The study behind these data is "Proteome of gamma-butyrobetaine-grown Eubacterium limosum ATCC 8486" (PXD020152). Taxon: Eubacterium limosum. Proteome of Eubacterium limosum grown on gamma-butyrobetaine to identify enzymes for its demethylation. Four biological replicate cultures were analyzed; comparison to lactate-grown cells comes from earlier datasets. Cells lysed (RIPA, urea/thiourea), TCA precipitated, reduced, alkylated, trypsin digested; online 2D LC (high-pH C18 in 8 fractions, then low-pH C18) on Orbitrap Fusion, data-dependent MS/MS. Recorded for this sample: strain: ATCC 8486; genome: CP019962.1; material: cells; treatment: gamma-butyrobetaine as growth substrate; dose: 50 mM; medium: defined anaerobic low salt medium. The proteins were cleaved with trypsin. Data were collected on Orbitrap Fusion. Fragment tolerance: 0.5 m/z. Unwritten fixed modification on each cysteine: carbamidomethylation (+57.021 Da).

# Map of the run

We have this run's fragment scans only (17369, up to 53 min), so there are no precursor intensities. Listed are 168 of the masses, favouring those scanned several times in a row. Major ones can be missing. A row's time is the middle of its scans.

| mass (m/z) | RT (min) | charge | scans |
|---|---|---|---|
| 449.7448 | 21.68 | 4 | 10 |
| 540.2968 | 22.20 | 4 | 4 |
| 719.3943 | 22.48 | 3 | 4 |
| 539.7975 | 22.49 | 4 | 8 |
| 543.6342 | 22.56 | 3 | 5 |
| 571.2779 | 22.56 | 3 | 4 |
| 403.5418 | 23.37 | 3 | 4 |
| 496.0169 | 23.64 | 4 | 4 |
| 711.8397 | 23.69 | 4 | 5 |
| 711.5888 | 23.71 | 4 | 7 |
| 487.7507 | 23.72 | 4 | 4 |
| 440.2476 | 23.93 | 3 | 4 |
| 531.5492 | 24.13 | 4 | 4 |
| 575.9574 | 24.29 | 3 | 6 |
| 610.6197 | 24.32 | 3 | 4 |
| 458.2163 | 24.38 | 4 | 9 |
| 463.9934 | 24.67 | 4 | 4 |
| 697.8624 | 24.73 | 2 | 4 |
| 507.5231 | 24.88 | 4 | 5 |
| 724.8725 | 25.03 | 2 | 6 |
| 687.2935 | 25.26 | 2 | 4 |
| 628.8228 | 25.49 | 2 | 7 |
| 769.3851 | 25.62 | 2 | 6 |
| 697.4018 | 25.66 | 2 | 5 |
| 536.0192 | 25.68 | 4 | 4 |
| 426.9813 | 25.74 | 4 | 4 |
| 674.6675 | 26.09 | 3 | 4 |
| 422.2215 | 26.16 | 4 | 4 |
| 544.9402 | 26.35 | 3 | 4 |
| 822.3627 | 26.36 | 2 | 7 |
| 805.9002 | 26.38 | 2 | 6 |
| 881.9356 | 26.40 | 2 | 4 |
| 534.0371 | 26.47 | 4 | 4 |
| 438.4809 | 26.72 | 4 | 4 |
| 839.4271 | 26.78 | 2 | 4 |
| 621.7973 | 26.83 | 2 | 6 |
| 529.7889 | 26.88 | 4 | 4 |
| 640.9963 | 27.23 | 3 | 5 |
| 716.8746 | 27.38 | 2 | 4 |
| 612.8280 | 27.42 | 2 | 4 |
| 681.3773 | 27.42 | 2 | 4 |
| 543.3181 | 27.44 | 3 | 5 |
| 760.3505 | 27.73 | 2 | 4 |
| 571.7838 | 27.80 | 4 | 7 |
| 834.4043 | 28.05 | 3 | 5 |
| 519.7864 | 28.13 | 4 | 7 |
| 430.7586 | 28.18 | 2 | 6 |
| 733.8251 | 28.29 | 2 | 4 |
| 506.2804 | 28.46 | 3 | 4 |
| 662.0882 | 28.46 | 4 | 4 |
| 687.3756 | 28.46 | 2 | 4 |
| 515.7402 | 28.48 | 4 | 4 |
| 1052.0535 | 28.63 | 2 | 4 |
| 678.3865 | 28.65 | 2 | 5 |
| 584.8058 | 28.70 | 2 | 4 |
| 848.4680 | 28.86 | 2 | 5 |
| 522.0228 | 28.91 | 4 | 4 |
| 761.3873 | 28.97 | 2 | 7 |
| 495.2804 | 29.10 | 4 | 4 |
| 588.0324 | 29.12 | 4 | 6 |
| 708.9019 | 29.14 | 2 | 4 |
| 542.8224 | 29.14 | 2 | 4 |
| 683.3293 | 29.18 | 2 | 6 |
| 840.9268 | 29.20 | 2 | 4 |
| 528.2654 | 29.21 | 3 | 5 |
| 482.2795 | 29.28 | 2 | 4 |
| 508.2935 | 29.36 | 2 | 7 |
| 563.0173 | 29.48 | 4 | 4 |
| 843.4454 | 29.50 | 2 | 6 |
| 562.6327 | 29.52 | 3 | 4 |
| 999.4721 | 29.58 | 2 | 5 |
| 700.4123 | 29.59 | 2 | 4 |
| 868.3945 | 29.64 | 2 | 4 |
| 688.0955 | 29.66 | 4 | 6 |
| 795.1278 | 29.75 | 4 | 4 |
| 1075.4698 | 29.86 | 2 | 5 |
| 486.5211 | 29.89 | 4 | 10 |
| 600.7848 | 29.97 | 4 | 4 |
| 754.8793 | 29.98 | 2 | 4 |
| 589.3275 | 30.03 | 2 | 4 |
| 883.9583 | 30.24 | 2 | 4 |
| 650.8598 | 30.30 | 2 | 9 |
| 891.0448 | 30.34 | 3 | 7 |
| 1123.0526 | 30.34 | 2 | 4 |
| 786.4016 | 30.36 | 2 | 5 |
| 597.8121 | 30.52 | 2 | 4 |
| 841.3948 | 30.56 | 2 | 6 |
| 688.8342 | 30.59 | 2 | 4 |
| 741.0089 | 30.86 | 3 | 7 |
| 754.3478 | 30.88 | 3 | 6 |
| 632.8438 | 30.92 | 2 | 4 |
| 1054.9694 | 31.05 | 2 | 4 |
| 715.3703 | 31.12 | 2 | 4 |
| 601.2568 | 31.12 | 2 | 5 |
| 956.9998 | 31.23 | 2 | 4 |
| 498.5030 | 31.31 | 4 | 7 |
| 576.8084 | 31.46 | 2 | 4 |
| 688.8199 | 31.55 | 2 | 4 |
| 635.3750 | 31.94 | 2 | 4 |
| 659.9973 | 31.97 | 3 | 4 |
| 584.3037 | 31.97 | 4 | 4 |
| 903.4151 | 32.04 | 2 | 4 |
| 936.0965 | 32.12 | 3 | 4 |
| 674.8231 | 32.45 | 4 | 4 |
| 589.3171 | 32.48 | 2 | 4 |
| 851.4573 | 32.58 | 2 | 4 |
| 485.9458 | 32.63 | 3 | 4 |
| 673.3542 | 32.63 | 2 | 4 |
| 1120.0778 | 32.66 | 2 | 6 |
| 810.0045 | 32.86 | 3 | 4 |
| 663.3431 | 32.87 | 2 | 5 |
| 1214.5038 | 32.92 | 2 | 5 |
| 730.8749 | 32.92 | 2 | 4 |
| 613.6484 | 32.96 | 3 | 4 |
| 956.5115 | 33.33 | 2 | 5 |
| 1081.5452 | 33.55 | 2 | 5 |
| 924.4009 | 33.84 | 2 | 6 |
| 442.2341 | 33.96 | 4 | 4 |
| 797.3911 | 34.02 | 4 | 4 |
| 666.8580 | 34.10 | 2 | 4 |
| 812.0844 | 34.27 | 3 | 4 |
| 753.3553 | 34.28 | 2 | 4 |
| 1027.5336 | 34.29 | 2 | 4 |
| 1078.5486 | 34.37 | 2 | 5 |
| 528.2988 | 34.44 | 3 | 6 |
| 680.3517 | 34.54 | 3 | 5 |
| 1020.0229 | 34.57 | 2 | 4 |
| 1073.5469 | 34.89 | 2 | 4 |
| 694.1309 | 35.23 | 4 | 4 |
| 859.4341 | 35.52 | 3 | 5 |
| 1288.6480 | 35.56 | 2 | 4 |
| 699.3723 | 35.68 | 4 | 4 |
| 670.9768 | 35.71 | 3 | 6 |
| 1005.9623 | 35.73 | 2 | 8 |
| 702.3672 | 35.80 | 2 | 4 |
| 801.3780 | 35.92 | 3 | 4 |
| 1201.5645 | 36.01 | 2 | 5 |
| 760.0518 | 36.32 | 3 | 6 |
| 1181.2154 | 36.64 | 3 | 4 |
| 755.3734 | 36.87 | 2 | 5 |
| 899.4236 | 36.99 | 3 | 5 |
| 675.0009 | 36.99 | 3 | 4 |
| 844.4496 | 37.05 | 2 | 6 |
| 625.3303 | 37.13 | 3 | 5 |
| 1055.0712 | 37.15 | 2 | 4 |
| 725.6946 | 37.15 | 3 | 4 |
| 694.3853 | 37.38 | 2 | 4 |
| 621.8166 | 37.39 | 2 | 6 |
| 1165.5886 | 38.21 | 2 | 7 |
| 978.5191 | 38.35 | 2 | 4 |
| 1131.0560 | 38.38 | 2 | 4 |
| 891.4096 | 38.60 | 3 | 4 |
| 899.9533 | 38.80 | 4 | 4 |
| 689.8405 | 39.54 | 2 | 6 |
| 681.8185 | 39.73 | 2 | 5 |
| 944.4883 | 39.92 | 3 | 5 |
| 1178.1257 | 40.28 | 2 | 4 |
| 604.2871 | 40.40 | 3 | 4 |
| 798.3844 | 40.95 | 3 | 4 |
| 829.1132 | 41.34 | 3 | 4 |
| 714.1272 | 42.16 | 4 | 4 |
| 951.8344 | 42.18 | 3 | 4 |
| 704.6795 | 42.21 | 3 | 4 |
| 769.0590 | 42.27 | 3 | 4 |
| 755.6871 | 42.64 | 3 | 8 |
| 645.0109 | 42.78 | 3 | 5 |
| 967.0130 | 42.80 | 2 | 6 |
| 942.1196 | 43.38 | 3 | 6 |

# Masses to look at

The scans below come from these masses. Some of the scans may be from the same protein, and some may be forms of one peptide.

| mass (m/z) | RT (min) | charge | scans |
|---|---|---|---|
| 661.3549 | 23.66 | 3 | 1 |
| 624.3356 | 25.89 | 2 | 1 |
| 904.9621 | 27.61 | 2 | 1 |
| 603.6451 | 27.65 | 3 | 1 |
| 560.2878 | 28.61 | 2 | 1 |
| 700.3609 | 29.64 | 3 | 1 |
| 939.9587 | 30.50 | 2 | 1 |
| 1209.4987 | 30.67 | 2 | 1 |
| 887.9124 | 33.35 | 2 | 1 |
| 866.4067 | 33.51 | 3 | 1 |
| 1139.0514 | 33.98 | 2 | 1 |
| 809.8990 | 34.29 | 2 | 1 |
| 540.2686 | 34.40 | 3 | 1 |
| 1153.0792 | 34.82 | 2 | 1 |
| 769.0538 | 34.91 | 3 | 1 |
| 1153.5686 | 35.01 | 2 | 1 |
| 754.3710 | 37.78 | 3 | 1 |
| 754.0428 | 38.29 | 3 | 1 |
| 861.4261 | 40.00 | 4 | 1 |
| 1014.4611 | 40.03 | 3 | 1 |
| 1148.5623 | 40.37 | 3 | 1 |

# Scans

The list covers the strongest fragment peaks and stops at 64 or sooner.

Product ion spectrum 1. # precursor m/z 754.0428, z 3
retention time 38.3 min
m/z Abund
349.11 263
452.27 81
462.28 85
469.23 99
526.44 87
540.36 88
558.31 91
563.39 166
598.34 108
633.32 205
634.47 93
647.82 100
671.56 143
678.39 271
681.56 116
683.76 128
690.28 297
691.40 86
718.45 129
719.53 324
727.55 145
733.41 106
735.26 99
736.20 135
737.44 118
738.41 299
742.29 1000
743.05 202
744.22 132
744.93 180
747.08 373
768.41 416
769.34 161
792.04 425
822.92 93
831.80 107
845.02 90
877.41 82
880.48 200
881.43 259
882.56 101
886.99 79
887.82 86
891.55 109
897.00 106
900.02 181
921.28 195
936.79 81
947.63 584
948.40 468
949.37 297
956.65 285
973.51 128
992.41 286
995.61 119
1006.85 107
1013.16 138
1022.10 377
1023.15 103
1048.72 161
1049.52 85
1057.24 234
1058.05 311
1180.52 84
Peak labels:
- y3, 349.11
- y4, 462.28
- b4, 469.23
- y5, 563.39
- b5, 598.34
- y12(2+), 633.32
- y6, 678.39
- y13(2+), 690.28
- y14(2+), 747.08
- b7, 768.41
- b7 M+1, 769.34
- b15(2+), 792.04
- y16(2+), 831.80
- y8, 877.41
- b8, 881.43
- b8 M+1, 882.56
- b17(2+), 900.02
- b18-18(2+), 947.63
- b18(2+), 956.65
- y9, 992.41
- b9, 995.61
- b19(2+), 1022.10
Best candidate: QNIIEGILNGSEDQADTLMAK [99%]

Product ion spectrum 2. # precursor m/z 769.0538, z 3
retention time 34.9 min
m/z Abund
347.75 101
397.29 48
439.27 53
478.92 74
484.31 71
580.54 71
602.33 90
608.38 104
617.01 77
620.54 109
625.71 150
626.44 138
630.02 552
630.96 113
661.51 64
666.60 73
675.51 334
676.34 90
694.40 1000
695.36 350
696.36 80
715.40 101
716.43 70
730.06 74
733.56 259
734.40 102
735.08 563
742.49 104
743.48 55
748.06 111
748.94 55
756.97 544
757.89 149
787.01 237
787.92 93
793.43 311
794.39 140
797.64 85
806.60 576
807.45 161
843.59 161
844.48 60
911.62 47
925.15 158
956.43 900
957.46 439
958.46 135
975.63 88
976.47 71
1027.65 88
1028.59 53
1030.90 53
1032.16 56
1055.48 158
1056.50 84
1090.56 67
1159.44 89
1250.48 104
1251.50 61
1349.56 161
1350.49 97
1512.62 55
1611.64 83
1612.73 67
Peak labels:
- y6(2+), 347.75
- b4-18, 439.27
- y8(2+), 478.92
- y4, 484.31
- b5-18, 602.33
- y10(2+), 608.38
- b10-18(2+), 617.01
- b5, 620.54
- b10(2+), 625.71
- b11(2+), 675.51
- y6, 694.40
- y6 M+1, 695.36
- b6-18, 715.40
- y12(2+), 730.06
- b6, 733.56
- b6 M+1, 734.40
- b12-18(2+), 748.06
- b12(2+), 756.97
- y13(2+), 787.01
- y7, 793.43
- y7 M+1, 794.39
- b13-18(2+), 797.64
- b13(2+), 806.60
- y14(2+), 843.59
- b15(2+), 911.62
- y15(2+), 925.15
- y8, 956.43
- y8 M+1, 957.46
- y16(2+), 975.63
- b17-18(2+), 1027.65
- y17(2+), 1032.16
- y9, 1055.48
- y9 M+1, 1056.50
- b9, 1090.56
- b10, 1250.48
- b10 M+1, 1251.50
- b11, 1349.56
- b11 M+1, 1350.49
- b12, 1512.62
- b13, 1611.64
- b13 M+1, 1612.73
Best candidate: EILTYINDQCVYVPISYSK [99%]

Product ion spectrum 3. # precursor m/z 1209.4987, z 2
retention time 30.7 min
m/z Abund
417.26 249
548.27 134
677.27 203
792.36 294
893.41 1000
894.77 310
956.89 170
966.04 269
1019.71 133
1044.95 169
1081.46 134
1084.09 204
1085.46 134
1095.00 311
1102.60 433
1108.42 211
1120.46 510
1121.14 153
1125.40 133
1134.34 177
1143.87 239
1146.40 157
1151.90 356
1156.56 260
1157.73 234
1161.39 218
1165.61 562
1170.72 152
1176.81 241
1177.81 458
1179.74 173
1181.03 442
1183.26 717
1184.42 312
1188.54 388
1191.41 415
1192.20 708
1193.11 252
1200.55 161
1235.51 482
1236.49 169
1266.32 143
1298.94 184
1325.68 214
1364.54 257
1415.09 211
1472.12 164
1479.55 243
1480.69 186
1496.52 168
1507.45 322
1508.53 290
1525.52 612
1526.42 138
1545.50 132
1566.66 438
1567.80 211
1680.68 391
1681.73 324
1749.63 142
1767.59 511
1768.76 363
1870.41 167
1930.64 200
Peak labels:
- y3, 417.26
- y4, 548.27
- y5, 677.27
- y6, 792.36
- y7, 893.41
- y16-18(2+), 956.89
- y16(2+), 966.04
- y18(2+), 1044.95
- y19(2+), 1102.60
- y9, 1120.46
- y20(2+), 1151.90
- b11, 1183.26
- b11 M+1, 1184.42
- prec-18(2+), 1200.55
- y10, 1235.51
- y10 M+1, 1236.49
- y11, 1364.54
- y12, 1479.55
- y12 M+1, 1480.69
- b14-18, 1507.45
- b14, 1525.52
- b14 M+1, 1526.42
- y13, 1566.66
- y13 M+1, 1567.80
- y14, 1680.68
- y14 M+1, 1681.73
- y15-18, 1749.63
- y15, 1767.59
- y15 M+1, 1768.76
- y16, 1930.64
Best candidate: DVDGTYSNSDEDNITDEMIER [99%]

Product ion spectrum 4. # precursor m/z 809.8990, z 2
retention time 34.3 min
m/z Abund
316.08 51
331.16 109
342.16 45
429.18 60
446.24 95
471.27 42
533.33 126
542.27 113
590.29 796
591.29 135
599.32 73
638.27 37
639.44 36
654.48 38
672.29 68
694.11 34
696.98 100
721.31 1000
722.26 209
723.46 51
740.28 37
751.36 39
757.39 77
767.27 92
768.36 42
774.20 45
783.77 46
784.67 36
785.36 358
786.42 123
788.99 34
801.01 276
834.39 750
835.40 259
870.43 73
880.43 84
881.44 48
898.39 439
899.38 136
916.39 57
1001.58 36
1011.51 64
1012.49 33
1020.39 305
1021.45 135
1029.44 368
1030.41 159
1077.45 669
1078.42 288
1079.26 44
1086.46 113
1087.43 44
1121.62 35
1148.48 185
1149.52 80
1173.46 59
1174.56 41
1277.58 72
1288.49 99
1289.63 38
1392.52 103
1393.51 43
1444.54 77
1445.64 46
Peak labels:
- y3, 331.16
- b3, 342.16
- y4-17, 429.18
- y4, 446.24
- b4, 471.27
- y5, 533.33
- b5, 542.27
- y6, 590.29
- y6 M+1, 591.29
- b6, 599.32
- y13(2+), 696.98
- y7, 721.31
- y7 M+1, 722.26
- a7, 757.39
- b7-18, 767.27
- b7-18 M+1, 768.36
- b7, 785.36
- b7 M+1, 786.42
- prec-18(2+), 801.01
- y8, 834.39
- y8 M+1, 835.40
- a8, 870.43
- b8-18, 880.43
- b8-18 M+1, 881.44
- b8, 898.39
- b8 M+1, 899.38
- b9-18, 1011.51
- b9-18 M+1, 1012.49
- y9, 1020.39
- y9 M+1, 1021.45
- b9, 1029.44
- b9 M+1, 1030.41
- y10, 1077.45
- y10 M+1, 1078.42
- b10, 1086.46
- b10 M+1, 1087.43
- y11, 1148.48
- y11 M+1, 1149.52
- b11, 1173.46
- b11 M+1, 1174.56
- y12, 1277.58
- b12, 1288.49
- b12 M+1, 1289.63
- y13, 1392.52
- y13 M+1, 1393.51
- b14, 1444.54
- b14 M+1, 1445.64
Best candidate: LLDEAGWIMGSDGVR [99%]

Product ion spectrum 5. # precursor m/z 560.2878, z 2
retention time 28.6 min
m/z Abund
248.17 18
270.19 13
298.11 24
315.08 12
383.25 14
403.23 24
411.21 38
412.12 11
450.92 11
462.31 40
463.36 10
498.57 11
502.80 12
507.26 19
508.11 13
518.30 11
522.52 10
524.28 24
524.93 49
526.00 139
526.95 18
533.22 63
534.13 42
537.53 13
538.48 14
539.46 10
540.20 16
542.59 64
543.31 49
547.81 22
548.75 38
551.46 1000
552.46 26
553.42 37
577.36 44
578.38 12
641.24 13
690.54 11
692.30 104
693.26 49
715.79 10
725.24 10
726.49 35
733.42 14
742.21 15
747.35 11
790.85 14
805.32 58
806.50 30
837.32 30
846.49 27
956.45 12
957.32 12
Peak labels:
- b2-17, 298.11
- y7(2+), 403.23
- b3-17, 411.21
- b3-17 M+1, 412.12
- y4, 462.31
- y4 M+1, 463.36
- b4, 543.31
- prec-18(2+), 551.46
- y5, 577.36
- y5 M+1, 578.38
- y6, 692.30
- y6 M+1, 693.26
- y7, 805.32
- y7 M+1, 806.50
Best candidate: QWLDDTITK [90%]

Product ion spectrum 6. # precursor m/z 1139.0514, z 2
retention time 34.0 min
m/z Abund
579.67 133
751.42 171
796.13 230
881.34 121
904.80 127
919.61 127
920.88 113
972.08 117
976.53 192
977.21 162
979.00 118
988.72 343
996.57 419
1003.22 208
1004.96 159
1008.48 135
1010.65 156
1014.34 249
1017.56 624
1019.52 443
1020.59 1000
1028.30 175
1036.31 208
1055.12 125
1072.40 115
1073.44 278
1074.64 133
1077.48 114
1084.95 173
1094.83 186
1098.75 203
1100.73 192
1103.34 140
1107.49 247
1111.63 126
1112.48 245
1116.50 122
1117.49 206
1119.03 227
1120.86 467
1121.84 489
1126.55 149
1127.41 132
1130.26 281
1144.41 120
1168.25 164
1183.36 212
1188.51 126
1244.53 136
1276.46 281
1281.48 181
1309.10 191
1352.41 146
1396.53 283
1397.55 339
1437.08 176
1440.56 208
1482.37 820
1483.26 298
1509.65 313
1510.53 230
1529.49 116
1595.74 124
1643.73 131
Peak labels:
- b7-17, 751.42
- b8, 881.34
- b9, 996.57
- y9, 1008.48
- prec-18(2+), 1130.26
- y12, 1281.48
- y13, 1396.53
- y14, 1509.65
- y14 M+1, 1510.53
Best candidate: QNIIEGILN(+0.98)GSEDQADTLM(+15.99)AK [70%]

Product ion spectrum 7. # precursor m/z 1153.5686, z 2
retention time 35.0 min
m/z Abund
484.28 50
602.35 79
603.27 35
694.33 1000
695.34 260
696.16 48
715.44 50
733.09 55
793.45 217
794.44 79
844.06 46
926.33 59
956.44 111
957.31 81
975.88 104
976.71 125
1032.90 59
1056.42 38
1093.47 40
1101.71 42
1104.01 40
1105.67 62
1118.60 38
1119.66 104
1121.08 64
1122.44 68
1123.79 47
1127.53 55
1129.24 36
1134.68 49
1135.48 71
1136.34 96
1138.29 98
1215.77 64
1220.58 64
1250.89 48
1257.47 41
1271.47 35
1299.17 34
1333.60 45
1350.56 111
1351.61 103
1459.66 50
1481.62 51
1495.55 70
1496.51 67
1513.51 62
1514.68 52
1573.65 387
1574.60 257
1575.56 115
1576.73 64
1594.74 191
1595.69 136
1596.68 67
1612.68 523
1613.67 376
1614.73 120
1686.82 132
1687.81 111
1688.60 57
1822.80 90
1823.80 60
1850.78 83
Against scan 2, the neutral mass is about 0.98 Da heavier. Shared peaks include scan 2's y4, y6, y7, y8, y14(2+) and y16(2+).
Peak labels:
- y4, 484.28
- b5-18, 602.35
- y6, 694.33
- y6 M+1, 695.34
- b6-18, 715.44
- y7, 793.45
- y7 M+1, 794.44
- y14(2+), 844.06
- y8, 956.44
- y8 M+1, 957.31
- y16(2+), 975.88
- b11-17, 1333.60
- b11, 1350.56
- b11 M+1, 1351.61
- y12, 1459.66
- b12-18, 1495.55
- b12, 1513.51
- b12 M+1, 1514.68
- y13, 1573.65
- y13 M+1, 1574.60
- b13-18, 1594.74
- b13, 1612.68
- b13 M+1, 1613.67
- y14, 1686.82
- y14 M+1, 1687.81
- b15, 1822.80
- b15 M+1, 1823.80
Best candidate: EILTYINDQ(+0.98)CVYVPISYSK [75%]; EILTYIN(+0.98)DQCVYVPISYSK [20%]
The doubt is over which residue is modified.

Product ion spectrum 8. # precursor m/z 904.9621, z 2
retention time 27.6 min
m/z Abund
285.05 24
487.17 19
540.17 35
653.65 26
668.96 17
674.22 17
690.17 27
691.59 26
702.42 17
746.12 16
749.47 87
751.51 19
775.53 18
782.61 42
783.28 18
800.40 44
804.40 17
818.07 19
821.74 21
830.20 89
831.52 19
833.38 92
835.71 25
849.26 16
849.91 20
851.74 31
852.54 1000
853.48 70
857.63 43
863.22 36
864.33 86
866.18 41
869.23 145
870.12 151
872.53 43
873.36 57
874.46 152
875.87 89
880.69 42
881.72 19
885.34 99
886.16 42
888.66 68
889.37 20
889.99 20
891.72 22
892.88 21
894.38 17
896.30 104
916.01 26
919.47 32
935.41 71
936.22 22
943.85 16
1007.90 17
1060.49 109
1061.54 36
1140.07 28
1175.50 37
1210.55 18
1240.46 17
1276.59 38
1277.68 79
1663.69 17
Peak labels:
- b3, 285.05
- b7, 749.47
- y8, 874.46
- b9, 935.41
- b9 M+1, 936.22
- y10, 1060.49
- y10 M+1, 1061.54
- y11, 1175.50
Best candidate: KGVTFTDGEPFNAQAVK [90%]

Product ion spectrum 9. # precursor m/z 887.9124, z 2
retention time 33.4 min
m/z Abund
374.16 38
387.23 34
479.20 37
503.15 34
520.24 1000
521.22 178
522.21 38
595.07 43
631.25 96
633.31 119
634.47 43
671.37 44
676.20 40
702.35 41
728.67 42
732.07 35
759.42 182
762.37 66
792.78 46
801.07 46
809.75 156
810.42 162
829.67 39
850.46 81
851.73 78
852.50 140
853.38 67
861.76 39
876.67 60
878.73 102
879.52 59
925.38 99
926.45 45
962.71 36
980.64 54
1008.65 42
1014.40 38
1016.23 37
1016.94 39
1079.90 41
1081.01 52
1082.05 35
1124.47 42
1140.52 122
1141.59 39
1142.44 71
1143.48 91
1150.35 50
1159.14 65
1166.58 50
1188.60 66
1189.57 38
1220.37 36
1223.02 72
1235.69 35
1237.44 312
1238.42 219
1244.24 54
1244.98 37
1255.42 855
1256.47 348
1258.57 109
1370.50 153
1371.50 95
Peak labels:
- b4-18, 387.23
- y4-17, 503.15
- y4, 520.24
- y4 M+1, 521.22
- y5, 633.31
- y5 M+1, 634.47
- y12(2+), 759.42
- y6, 762.37
- y13(2+), 809.75
- y14-18(2+) or b8, 850.46
- prec-18(2+), 878.73
- y7, 925.38
- y7 M+1, 926.45
- b10, 1142.44
- b11-18, 1237.44
- b11, 1255.42
- y10, 1256.47
- y11, 1370.50
- y11 M+1, 1371.50
Best candidate: GVTFNDSQ(+0.98)YEIPFEK [90%]

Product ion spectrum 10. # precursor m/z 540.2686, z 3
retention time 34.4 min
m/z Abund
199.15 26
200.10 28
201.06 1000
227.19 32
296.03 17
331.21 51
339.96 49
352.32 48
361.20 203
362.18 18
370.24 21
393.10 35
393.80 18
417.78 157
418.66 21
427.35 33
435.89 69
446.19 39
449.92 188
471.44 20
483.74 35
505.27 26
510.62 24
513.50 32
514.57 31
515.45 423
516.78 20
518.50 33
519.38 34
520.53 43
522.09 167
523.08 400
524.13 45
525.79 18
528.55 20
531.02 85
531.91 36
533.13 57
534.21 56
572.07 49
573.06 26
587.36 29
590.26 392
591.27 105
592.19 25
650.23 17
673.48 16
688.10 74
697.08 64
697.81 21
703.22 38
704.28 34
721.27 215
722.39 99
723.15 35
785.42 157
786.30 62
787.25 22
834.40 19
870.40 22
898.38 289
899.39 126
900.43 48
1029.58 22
Same neutral mass as scan 4, at another charge and at about the same time. Shared peaks include scan 4's b8, b9, y3, y4, y5, y6, y7 and y8.
Peak labels:
- a2, 199.15
- b2, 227.19
- y3, 331.21
- y7(2+), 361.20
- y8(2+), 417.78
- y4, 446.19
- b8(2+), 449.92
- y9(2+), 510.62
- b9(2+), 515.45
- y5, 533.13
- b11(2+), 587.36
- y6, 590.26
- y6 M+1, 591.27
- y7, 721.27
- y7 M+1, 722.39
- b7, 785.42
- b7 M+1, 786.30
- y8, 834.40
- b8, 898.38
- b8 M+1, 899.39
- b9, 1029.58
Best candidate: LLDEAGWIMGSDGVR [99%]

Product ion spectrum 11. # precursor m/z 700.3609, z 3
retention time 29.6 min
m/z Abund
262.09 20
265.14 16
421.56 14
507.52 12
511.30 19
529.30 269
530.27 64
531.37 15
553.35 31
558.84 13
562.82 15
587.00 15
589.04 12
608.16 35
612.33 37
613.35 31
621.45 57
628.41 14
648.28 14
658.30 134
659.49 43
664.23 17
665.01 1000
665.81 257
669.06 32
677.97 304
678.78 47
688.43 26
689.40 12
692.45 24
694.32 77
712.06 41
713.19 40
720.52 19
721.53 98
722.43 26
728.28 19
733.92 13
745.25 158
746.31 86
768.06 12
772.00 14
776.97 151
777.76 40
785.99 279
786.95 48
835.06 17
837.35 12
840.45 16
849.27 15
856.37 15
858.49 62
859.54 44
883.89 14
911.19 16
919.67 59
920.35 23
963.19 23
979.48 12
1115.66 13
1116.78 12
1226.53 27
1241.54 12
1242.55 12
Peak labels:
- y2, 262.09
- y5, 529.30
- y5 M+1, 530.27
- b11-18(2+), 612.33
- b11(2+), 621.45
- y6, 658.30
- y6 M+1, 659.49
- b12-18(2+), 669.06
- b12(2+), 677.97
- b13(2+), 721.53
- y7, 745.25
- y7 M+1, 746.31
- b14-18(2+), 776.97
- b14(2+), 785.99
- y8, 858.49
- y8 M+1, 859.54
- b17(2+), 919.67
- b18(2+), 963.19
Best candidate: KLESEGAYVTYLSEPVASR [99%]

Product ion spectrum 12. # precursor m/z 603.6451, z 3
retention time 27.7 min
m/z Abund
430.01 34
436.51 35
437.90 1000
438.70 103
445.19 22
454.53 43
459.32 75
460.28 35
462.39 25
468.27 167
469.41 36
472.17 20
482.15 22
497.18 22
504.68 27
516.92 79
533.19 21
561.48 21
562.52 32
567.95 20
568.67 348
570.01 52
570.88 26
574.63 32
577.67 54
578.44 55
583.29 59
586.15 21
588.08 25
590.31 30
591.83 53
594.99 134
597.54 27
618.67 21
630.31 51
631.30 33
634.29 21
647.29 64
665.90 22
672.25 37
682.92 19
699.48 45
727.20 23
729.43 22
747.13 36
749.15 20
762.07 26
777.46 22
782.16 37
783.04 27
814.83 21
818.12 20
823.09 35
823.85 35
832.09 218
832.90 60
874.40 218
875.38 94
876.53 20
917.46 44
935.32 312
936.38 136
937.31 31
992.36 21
Peak labels:
- y8(2+), 437.90
- y4, 445.19
- b9(2+), 468.27
- b5, 533.19
- y6, 630.31
- b6, 634.29
- y7, 777.46
- b16(2+) or y16-18(2+), 832.09
- y8, 874.40
- y8 M+1, 875.38
- b9, 935.32
- b9 M+1, 936.38
Best candidate: KGVTFTDGEPFNAQAVK [99%]

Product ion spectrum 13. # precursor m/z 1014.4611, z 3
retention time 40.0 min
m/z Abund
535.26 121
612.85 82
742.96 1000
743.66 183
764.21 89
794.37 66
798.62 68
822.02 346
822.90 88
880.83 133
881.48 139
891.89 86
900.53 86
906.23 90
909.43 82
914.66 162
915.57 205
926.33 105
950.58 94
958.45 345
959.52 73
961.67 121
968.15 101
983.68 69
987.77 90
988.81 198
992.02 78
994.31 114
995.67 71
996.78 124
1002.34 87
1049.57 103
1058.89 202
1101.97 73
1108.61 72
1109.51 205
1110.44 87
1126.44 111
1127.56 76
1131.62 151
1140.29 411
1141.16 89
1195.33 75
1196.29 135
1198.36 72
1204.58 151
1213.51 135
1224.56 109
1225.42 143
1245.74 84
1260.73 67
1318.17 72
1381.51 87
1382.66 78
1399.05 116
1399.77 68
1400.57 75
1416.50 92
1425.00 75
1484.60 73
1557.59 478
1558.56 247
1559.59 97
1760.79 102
Peak labels:
- y4, 535.26
- y10(2+), 612.85
- y12(2+), 742.96
- y14(2+), 822.02
- b16-18(2+), 900.53
- b16(2+) or b8-17, 909.43
- b8, 926.33
- y16(2+), 958.45
- y18-18(2+), 1049.57
- y18(2+), 1058.89
- b10-18, 1108.61
- y9, 1109.51
- y9 M+1, 1110.44
- b10, 1126.44
- b10 M+1, 1127.56
- y19(2+), 1140.29
- b11, 1213.51
- y10, 1224.56
- y21(2+), 1260.73
- y22(2+), 1318.17
- b12-18, 1381.51
- b12-18 M+1, 1382.66
- b12, 1399.77
- y12, 1484.60
- b14, 1557.59
- b14 M+1, 1558.56
Best candidate: SGDFDLQYSLSWGTPYDPQSYVSSWR [90%]

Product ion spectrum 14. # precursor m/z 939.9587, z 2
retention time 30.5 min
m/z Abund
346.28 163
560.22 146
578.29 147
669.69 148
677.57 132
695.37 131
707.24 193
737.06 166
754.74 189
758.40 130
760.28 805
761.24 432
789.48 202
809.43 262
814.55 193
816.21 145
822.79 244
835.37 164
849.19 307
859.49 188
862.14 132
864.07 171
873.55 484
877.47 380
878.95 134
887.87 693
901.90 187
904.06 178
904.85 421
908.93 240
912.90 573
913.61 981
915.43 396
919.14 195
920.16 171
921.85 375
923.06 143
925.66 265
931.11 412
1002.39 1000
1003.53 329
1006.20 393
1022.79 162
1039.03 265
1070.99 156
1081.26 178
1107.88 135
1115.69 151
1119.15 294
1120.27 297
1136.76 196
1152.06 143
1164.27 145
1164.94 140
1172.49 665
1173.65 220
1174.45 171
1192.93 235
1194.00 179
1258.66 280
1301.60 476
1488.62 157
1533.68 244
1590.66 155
Peak labels:
- y4, 346.28
- b5-18, 560.22
- b5, 578.29
- b6, 707.24
- y8, 760.28
- y8 M+1, 761.24
- y9, 873.55
- b8, 877.47
- prec-18(2+), 931.11
- y10, 1002.39
- y10 M+1, 1003.53
- b9, 1006.20
- y11, 1115.69
- y12, 1172.49
- y12 M+1, 1173.65
- y13, 1301.60
- b14, 1533.68
- b15, 1590.66
Best candidate: YGDEIEGLEISNNVGAAK [90%]

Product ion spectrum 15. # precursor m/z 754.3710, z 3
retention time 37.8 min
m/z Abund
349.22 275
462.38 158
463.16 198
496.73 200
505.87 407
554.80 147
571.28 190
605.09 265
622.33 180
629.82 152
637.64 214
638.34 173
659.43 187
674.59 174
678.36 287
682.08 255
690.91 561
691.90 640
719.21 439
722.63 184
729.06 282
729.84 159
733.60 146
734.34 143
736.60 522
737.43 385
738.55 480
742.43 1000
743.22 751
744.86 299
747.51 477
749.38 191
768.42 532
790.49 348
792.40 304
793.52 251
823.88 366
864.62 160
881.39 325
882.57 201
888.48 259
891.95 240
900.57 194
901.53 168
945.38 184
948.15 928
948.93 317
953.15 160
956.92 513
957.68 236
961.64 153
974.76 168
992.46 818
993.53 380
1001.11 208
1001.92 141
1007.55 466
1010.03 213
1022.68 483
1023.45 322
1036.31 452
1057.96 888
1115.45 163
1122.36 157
Relative to scan 1, the neutral mass is about 0.98 Da heavier. Recurring here: that scan's b8, b15(2+), b18(2+), y3, y4, y6, y9 and y14(2+).
Peak labels:
- y3, 349.22
- y4, 462.38
- y9(2+), 496.73
- b11(2+), 571.28
- y11(2+), 605.09
- b6-17, 638.34
- y6, 678.36
- y13(2+), 690.91
- y14(2+), 747.51
- y7, 749.38
- b7, 768.42
- b15(2+), 792.40
- b8, 881.39
- b8 M+1, 882.57
- b17(2+), 900.57
- b18-18(2+), 948.15
- b18(2+), 956.92
- y9, 992.46
- y9 M+1, 993.53
- y19(2+), 1010.03
- b19(2+), 1022.68
- b20(2+), 1057.96
Best candidate: QNIIEGILN(+0.98)GSEDQADTLMAK [90%]

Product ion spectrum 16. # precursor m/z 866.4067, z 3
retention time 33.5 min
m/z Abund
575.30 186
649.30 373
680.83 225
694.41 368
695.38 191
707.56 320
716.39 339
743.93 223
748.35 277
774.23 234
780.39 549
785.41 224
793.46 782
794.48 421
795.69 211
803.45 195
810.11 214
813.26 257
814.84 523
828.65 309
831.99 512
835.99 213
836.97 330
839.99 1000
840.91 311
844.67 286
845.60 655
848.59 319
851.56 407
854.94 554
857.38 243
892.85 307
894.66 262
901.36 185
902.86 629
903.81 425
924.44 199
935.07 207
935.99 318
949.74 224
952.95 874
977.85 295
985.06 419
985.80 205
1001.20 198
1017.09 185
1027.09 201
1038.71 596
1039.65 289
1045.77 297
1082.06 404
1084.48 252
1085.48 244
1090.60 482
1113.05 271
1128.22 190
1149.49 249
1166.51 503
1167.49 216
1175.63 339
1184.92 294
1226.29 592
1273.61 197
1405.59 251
Peak labels:
- b12(2+), 680.83
- y6, 694.41
- y6 M+1, 695.38
- b13(2+), 716.39
- b14(2+), 780.39
- y7, 793.46
- y7 M+1, 794.48
- b16(2+), 902.86
- y8, 924.44
- b18-18(2+), 1017.09
- y9, 1038.71
- y9 M+1, 1039.65
- b19(2+), 1090.60
- y20(2+), 1128.22
- y10-17, 1149.49
- y10, 1166.51
- y10 M+1, 1167.49
- b21(2+), 1175.63
- y21(2+), 1184.92
- b22(2+), 1226.29
- b11, 1273.61
Best candidate: DINPHLYSGEM(+15.99)SAQNMVFEGLTK [98%]

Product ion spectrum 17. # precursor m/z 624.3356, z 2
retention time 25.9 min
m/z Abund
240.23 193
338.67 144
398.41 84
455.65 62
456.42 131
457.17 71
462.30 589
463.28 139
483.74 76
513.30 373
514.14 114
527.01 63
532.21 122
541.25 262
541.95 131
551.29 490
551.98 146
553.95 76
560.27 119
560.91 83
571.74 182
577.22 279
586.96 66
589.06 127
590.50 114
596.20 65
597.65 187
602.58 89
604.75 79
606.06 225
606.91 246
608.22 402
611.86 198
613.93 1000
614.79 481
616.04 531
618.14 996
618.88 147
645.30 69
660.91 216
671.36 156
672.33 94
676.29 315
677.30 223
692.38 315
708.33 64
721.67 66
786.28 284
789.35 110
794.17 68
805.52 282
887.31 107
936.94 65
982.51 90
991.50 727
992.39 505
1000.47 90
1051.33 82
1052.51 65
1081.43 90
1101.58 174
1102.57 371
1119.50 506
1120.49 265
Compared with scan 5, this peptide measures about 128.10 Da heavier. The peaks in common include that scan's y4, y5, y6 and y7. Shifted by that mass: that scan's b4 to 671.36 (b5 here).
Peak labels:
- b2-17, 240.23
- y4, 462.30
- y4 M+1, 463.28
- b9(2+) or y9-18(2+), 551.29
- y9(2+) or y5-17, 560.27
- y5, 577.22
- b5, 671.36
- y6, 692.38
- b6, 786.28
- y7, 805.52
- b7, 887.31
- b8-18, 982.51
- y8, 991.50
- y8 M+1, 992.39
- b8, 1000.47
- b9, 1101.58
- y9, 1119.50
- y9 M+1, 1120.49
Best candidate: KQWLDDTITK [99%]

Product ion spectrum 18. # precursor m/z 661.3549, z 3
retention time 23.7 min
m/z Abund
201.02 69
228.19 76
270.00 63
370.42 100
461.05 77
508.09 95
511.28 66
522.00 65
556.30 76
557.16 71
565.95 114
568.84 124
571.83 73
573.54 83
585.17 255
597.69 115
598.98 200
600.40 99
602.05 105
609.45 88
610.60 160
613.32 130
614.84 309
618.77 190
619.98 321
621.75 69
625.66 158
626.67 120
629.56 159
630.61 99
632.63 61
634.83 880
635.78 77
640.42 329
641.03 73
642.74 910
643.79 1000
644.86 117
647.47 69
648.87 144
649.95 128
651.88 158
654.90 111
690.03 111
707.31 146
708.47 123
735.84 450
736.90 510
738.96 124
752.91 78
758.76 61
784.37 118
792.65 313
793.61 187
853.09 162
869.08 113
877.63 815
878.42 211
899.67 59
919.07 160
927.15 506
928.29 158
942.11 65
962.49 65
Peak labels: -
Best candidate: no reliable match

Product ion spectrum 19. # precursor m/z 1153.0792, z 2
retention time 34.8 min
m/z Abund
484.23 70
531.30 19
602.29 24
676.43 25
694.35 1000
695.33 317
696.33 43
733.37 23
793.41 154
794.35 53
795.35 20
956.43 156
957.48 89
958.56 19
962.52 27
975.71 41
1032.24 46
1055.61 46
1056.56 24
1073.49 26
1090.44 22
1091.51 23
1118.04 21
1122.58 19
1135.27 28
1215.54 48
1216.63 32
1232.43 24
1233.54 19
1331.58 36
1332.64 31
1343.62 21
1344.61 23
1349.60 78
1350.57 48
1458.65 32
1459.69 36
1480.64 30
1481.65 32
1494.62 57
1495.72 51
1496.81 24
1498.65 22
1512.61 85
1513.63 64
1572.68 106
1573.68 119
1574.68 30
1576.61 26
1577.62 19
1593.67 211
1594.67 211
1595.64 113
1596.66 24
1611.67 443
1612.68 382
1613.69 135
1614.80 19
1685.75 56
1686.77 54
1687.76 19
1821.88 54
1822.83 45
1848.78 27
Same neutral mass as scan 2, at another charge and at about the same time. Recurring here: that scan's b11, b12, b13, y4, y6, y7, y8 and y9.
Peak labels:
- y4, 484.23
- b5-18, 602.29
- y6, 694.35
- y6 M+1, 695.33
- b6, 733.37
- y7, 793.41
- y7 M+1, 794.35
- y8, 956.43
- y8 M+1, 957.48
- b8, 962.52
- y9, 1055.61
- y9 M+1, 1056.56
- b9-17, 1073.49
- b9, 1090.44
- y10, 1215.54
- y10 M+1, 1216.63
- b10-18, 1232.43
- b11-18, 1331.58
- y11, 1343.62
- b11, 1349.60
- b11 M+1, 1350.57
- y12, 1458.65
- y12 M+1, 1459.69
- b12-18, 1494.62
- b12, 1512.61
- b12 M+1, 1513.63
- y13, 1572.68
- y13 M+1, 1573.68
- b13-18, 1593.67
- b13, 1611.67
- b13 M+1, 1612.68
- y14, 1685.75
- y14 M+1, 1686.77
- b15, 1821.88
- b15 M+1, 1822.83
- y15, 1848.78
Best candidate: EILTYINDQCVYVPISYSK [99%]

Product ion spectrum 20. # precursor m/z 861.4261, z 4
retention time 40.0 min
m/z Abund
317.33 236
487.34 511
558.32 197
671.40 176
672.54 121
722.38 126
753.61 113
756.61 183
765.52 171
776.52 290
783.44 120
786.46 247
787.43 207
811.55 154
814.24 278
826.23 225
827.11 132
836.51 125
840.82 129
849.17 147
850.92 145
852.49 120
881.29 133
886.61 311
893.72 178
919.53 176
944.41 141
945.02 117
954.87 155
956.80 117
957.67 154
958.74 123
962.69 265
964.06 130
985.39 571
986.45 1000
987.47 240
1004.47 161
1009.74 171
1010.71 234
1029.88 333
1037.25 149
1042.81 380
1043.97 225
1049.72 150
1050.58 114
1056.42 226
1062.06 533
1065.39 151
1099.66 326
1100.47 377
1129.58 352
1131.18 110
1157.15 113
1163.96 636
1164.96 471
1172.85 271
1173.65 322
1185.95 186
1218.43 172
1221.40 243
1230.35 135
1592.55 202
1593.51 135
Peak labels:
- y3, 317.33
- y5, 487.34
- y6, 558.32
- y7, 671.40
- b6 or b13(2+), 765.52
- y8, 786.46
- b7, 852.49
- y18(2+), 893.72
- y19(2+), 957.67
- b17-18(2+), 964.06
- y10, 985.39
- b18(2+), 1029.88
- b19(2+), 1065.39
- b9 or b20(2+), 1129.58
- b21-18(2+), 1163.96
- b30(2+), 1592.55
Best candidate: KCEVTFSYNSQNAQEGTIAESIQADLAAVGIK [99%]

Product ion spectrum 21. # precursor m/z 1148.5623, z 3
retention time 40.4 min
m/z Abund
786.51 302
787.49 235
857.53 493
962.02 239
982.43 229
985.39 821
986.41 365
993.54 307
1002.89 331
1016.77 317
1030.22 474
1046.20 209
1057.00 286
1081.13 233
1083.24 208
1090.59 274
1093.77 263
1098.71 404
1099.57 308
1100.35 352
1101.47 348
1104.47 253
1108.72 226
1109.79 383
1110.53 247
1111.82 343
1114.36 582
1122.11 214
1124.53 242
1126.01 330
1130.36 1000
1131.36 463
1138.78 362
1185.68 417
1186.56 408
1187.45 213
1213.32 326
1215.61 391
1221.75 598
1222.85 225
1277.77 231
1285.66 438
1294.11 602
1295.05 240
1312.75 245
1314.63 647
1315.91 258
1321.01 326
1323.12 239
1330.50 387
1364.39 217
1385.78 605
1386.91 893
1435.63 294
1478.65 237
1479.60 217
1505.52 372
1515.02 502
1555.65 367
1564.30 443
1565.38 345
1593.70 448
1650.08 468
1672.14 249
Peak labels:
- y8, 786.51
- y9, 857.53
- y10, 985.39
- y10 M+1, 986.41
- b18(2+), 1030.22
- y11, 1098.71
- y11 M+1, 1099.57
- y22(2+), 1114.36
- b9 or b20(2+), 1130.36
- y12, 1185.68
- y24(2+), 1215.61
- b23(2+), 1294.11
- y13, 1314.63
- y14, 1385.78
- b28(2+), 1515.02
- b29(2+), 1564.30
Best candidate: KCEVTFSYN(+0.98)SQNAQEGTIAESIQADLAAVGIK [25%]; KCEVTFSYNSQN(+0.98)AQEGTIAESIQADLAAVGIK [25%]; KCEVTFSYNSQNAQ(+0.98)EGTIAESIQADLAAVGIK [20%]; KCEVTFSYNSQ(+0.98)NAQEGTIAESIQADLAAVGIK [5%]
The doubt is over which residue is modified.

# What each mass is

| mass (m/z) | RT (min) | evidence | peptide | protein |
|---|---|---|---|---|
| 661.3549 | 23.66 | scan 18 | no label | - |
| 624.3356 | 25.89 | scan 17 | KQWLDDTITK | Nickel ABC transporter, nickel/metallophore periplasmic binding protein (A0AAC9QXG5) |
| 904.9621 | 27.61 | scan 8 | KGVTFTDGEPFNAQAVK | Nickel ABC transporter, nickel/metallophore periplasmic binding protein (A0AAC9QXG5) |
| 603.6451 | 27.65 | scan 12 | KGVTFTDGEPFNAQAVK | Nickel ABC transporter, nickel/metallophore periplasmic binding protein (A0AAC9QXG5) |
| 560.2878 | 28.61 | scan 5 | QWLDDTITK | Nickel ABC transporter, nickel/metallophore periplasmic binding protein (A0AAC9QXG5) |
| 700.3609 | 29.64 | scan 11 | KLESEGAYVTYLSEPVASR | Nickel ABC transporter, nickel/metallophore periplasmic binding protein (A0AAC9QXG5) |
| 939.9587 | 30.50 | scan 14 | YGDEIEGLEISNNVGAAK | MacB protein (A0AAC9QW10) |
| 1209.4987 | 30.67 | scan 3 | DVDGTYSNSDEDNITDEMIER | MacB protein (A0AAC9QW10) |
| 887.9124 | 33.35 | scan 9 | GVTFNDSQ(+0.98)YEIPFEK | Nickel ABC transporter, nickel/metallophore periplasmic binding protein (A0AAC9QXG5) |
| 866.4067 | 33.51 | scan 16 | DINPHLYSGEM(+15.99)SAQNMVFEGLTK | Nickel ABC transporter, nickel/metallophore periplasmic binding protein (A0AAC9QXG5) |
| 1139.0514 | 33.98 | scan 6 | QNIIEGILN(+0.98)GSEDQADTLM(+15.99)AK (uncertain) | Nickel ABC transporter, nickel/metallophore periplasmic binding protein (A0AAC9QXG5), if the peptide is right |
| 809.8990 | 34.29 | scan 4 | LLDEAGWIMGSDGVR | Nickel ABC transporter, nickel/metallophore periplasmic binding protein (A0AAC9QXG5) |
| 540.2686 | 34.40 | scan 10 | LLDEAGWIMGSDGVR | Nickel ABC transporter, nickel/metallophore periplasmic binding protein (A0AAC9QXG5) |
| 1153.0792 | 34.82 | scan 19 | EILTYINDQCVYVPISYSK | Nickel ABC transporter, nickel/metallophore periplasmic binding protein (A0AAC9QXG5) |
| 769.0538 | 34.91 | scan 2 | EILTYINDQCVYVPISYSK | Nickel ABC transporter, nickel/metallophore periplasmic binding protein (A0AAC9QXG5) |
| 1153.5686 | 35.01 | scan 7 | EILTYINDQ(+0.98)CVYVPISYSK (site uncertain) | Nickel ABC transporter, nickel/metallophore periplasmic binding protein (A0AAC9QXG5) |
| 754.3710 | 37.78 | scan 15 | QNIIEGILN(+0.98)GSEDQADTLMAK | Nickel ABC transporter, nickel/metallophore periplasmic binding protein (A0AAC9QXG5) |
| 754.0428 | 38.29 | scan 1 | QNIIEGILNGSEDQADTLMAK | Nickel ABC transporter, nickel/metallophore periplasmic binding protein (A0AAC9QXG5) |
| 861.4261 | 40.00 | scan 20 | KCEVTFSYNSQNAQEGTIAESIQADLAAVGIK | Nickel ABC transporter, nickel/metallophore periplasmic binding protein (A0AAC9QXG5) |
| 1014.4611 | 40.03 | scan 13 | SGDFDLQYSLSWGTPYDPQSYVSSWR | Nickel ABC transporter, nickel/metallophore periplasmic binding protein (A0AAC9QXG5) |
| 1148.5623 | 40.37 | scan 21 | KCEVTFSYN(+0.98)SQNAQEGTIAESIQADLAAVGIK (only a guess) | Nickel ABC transporter, nickel/metallophore periplasmic binding protein (A0AAC9QXG5), if the peptide is right |

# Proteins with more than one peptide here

- Scans 1, 2, 4, 5, 7, 8, 9, 10, 11, 12, 13, 15, 16, 17, 19 and 20: 11 peptides of Nickel ABC transporter, nickel/metallophore periplasmic binding protein (B2M23_19525, A0AAC9QXG5). These scans cover residues 47-69, 98-114, 261-279, 306-326, 348-362, 368-399, 416-441, 457-466, 482-500 and 511-525 of its 534 residues. Scans 6 and 21 may belong here too.
- Scans 3 and 14: 2 peptides of MacB protein (B2M23_15270, A0AAC9QW10). These scans cover residues 69-89 and 94-111 of its 418 residues.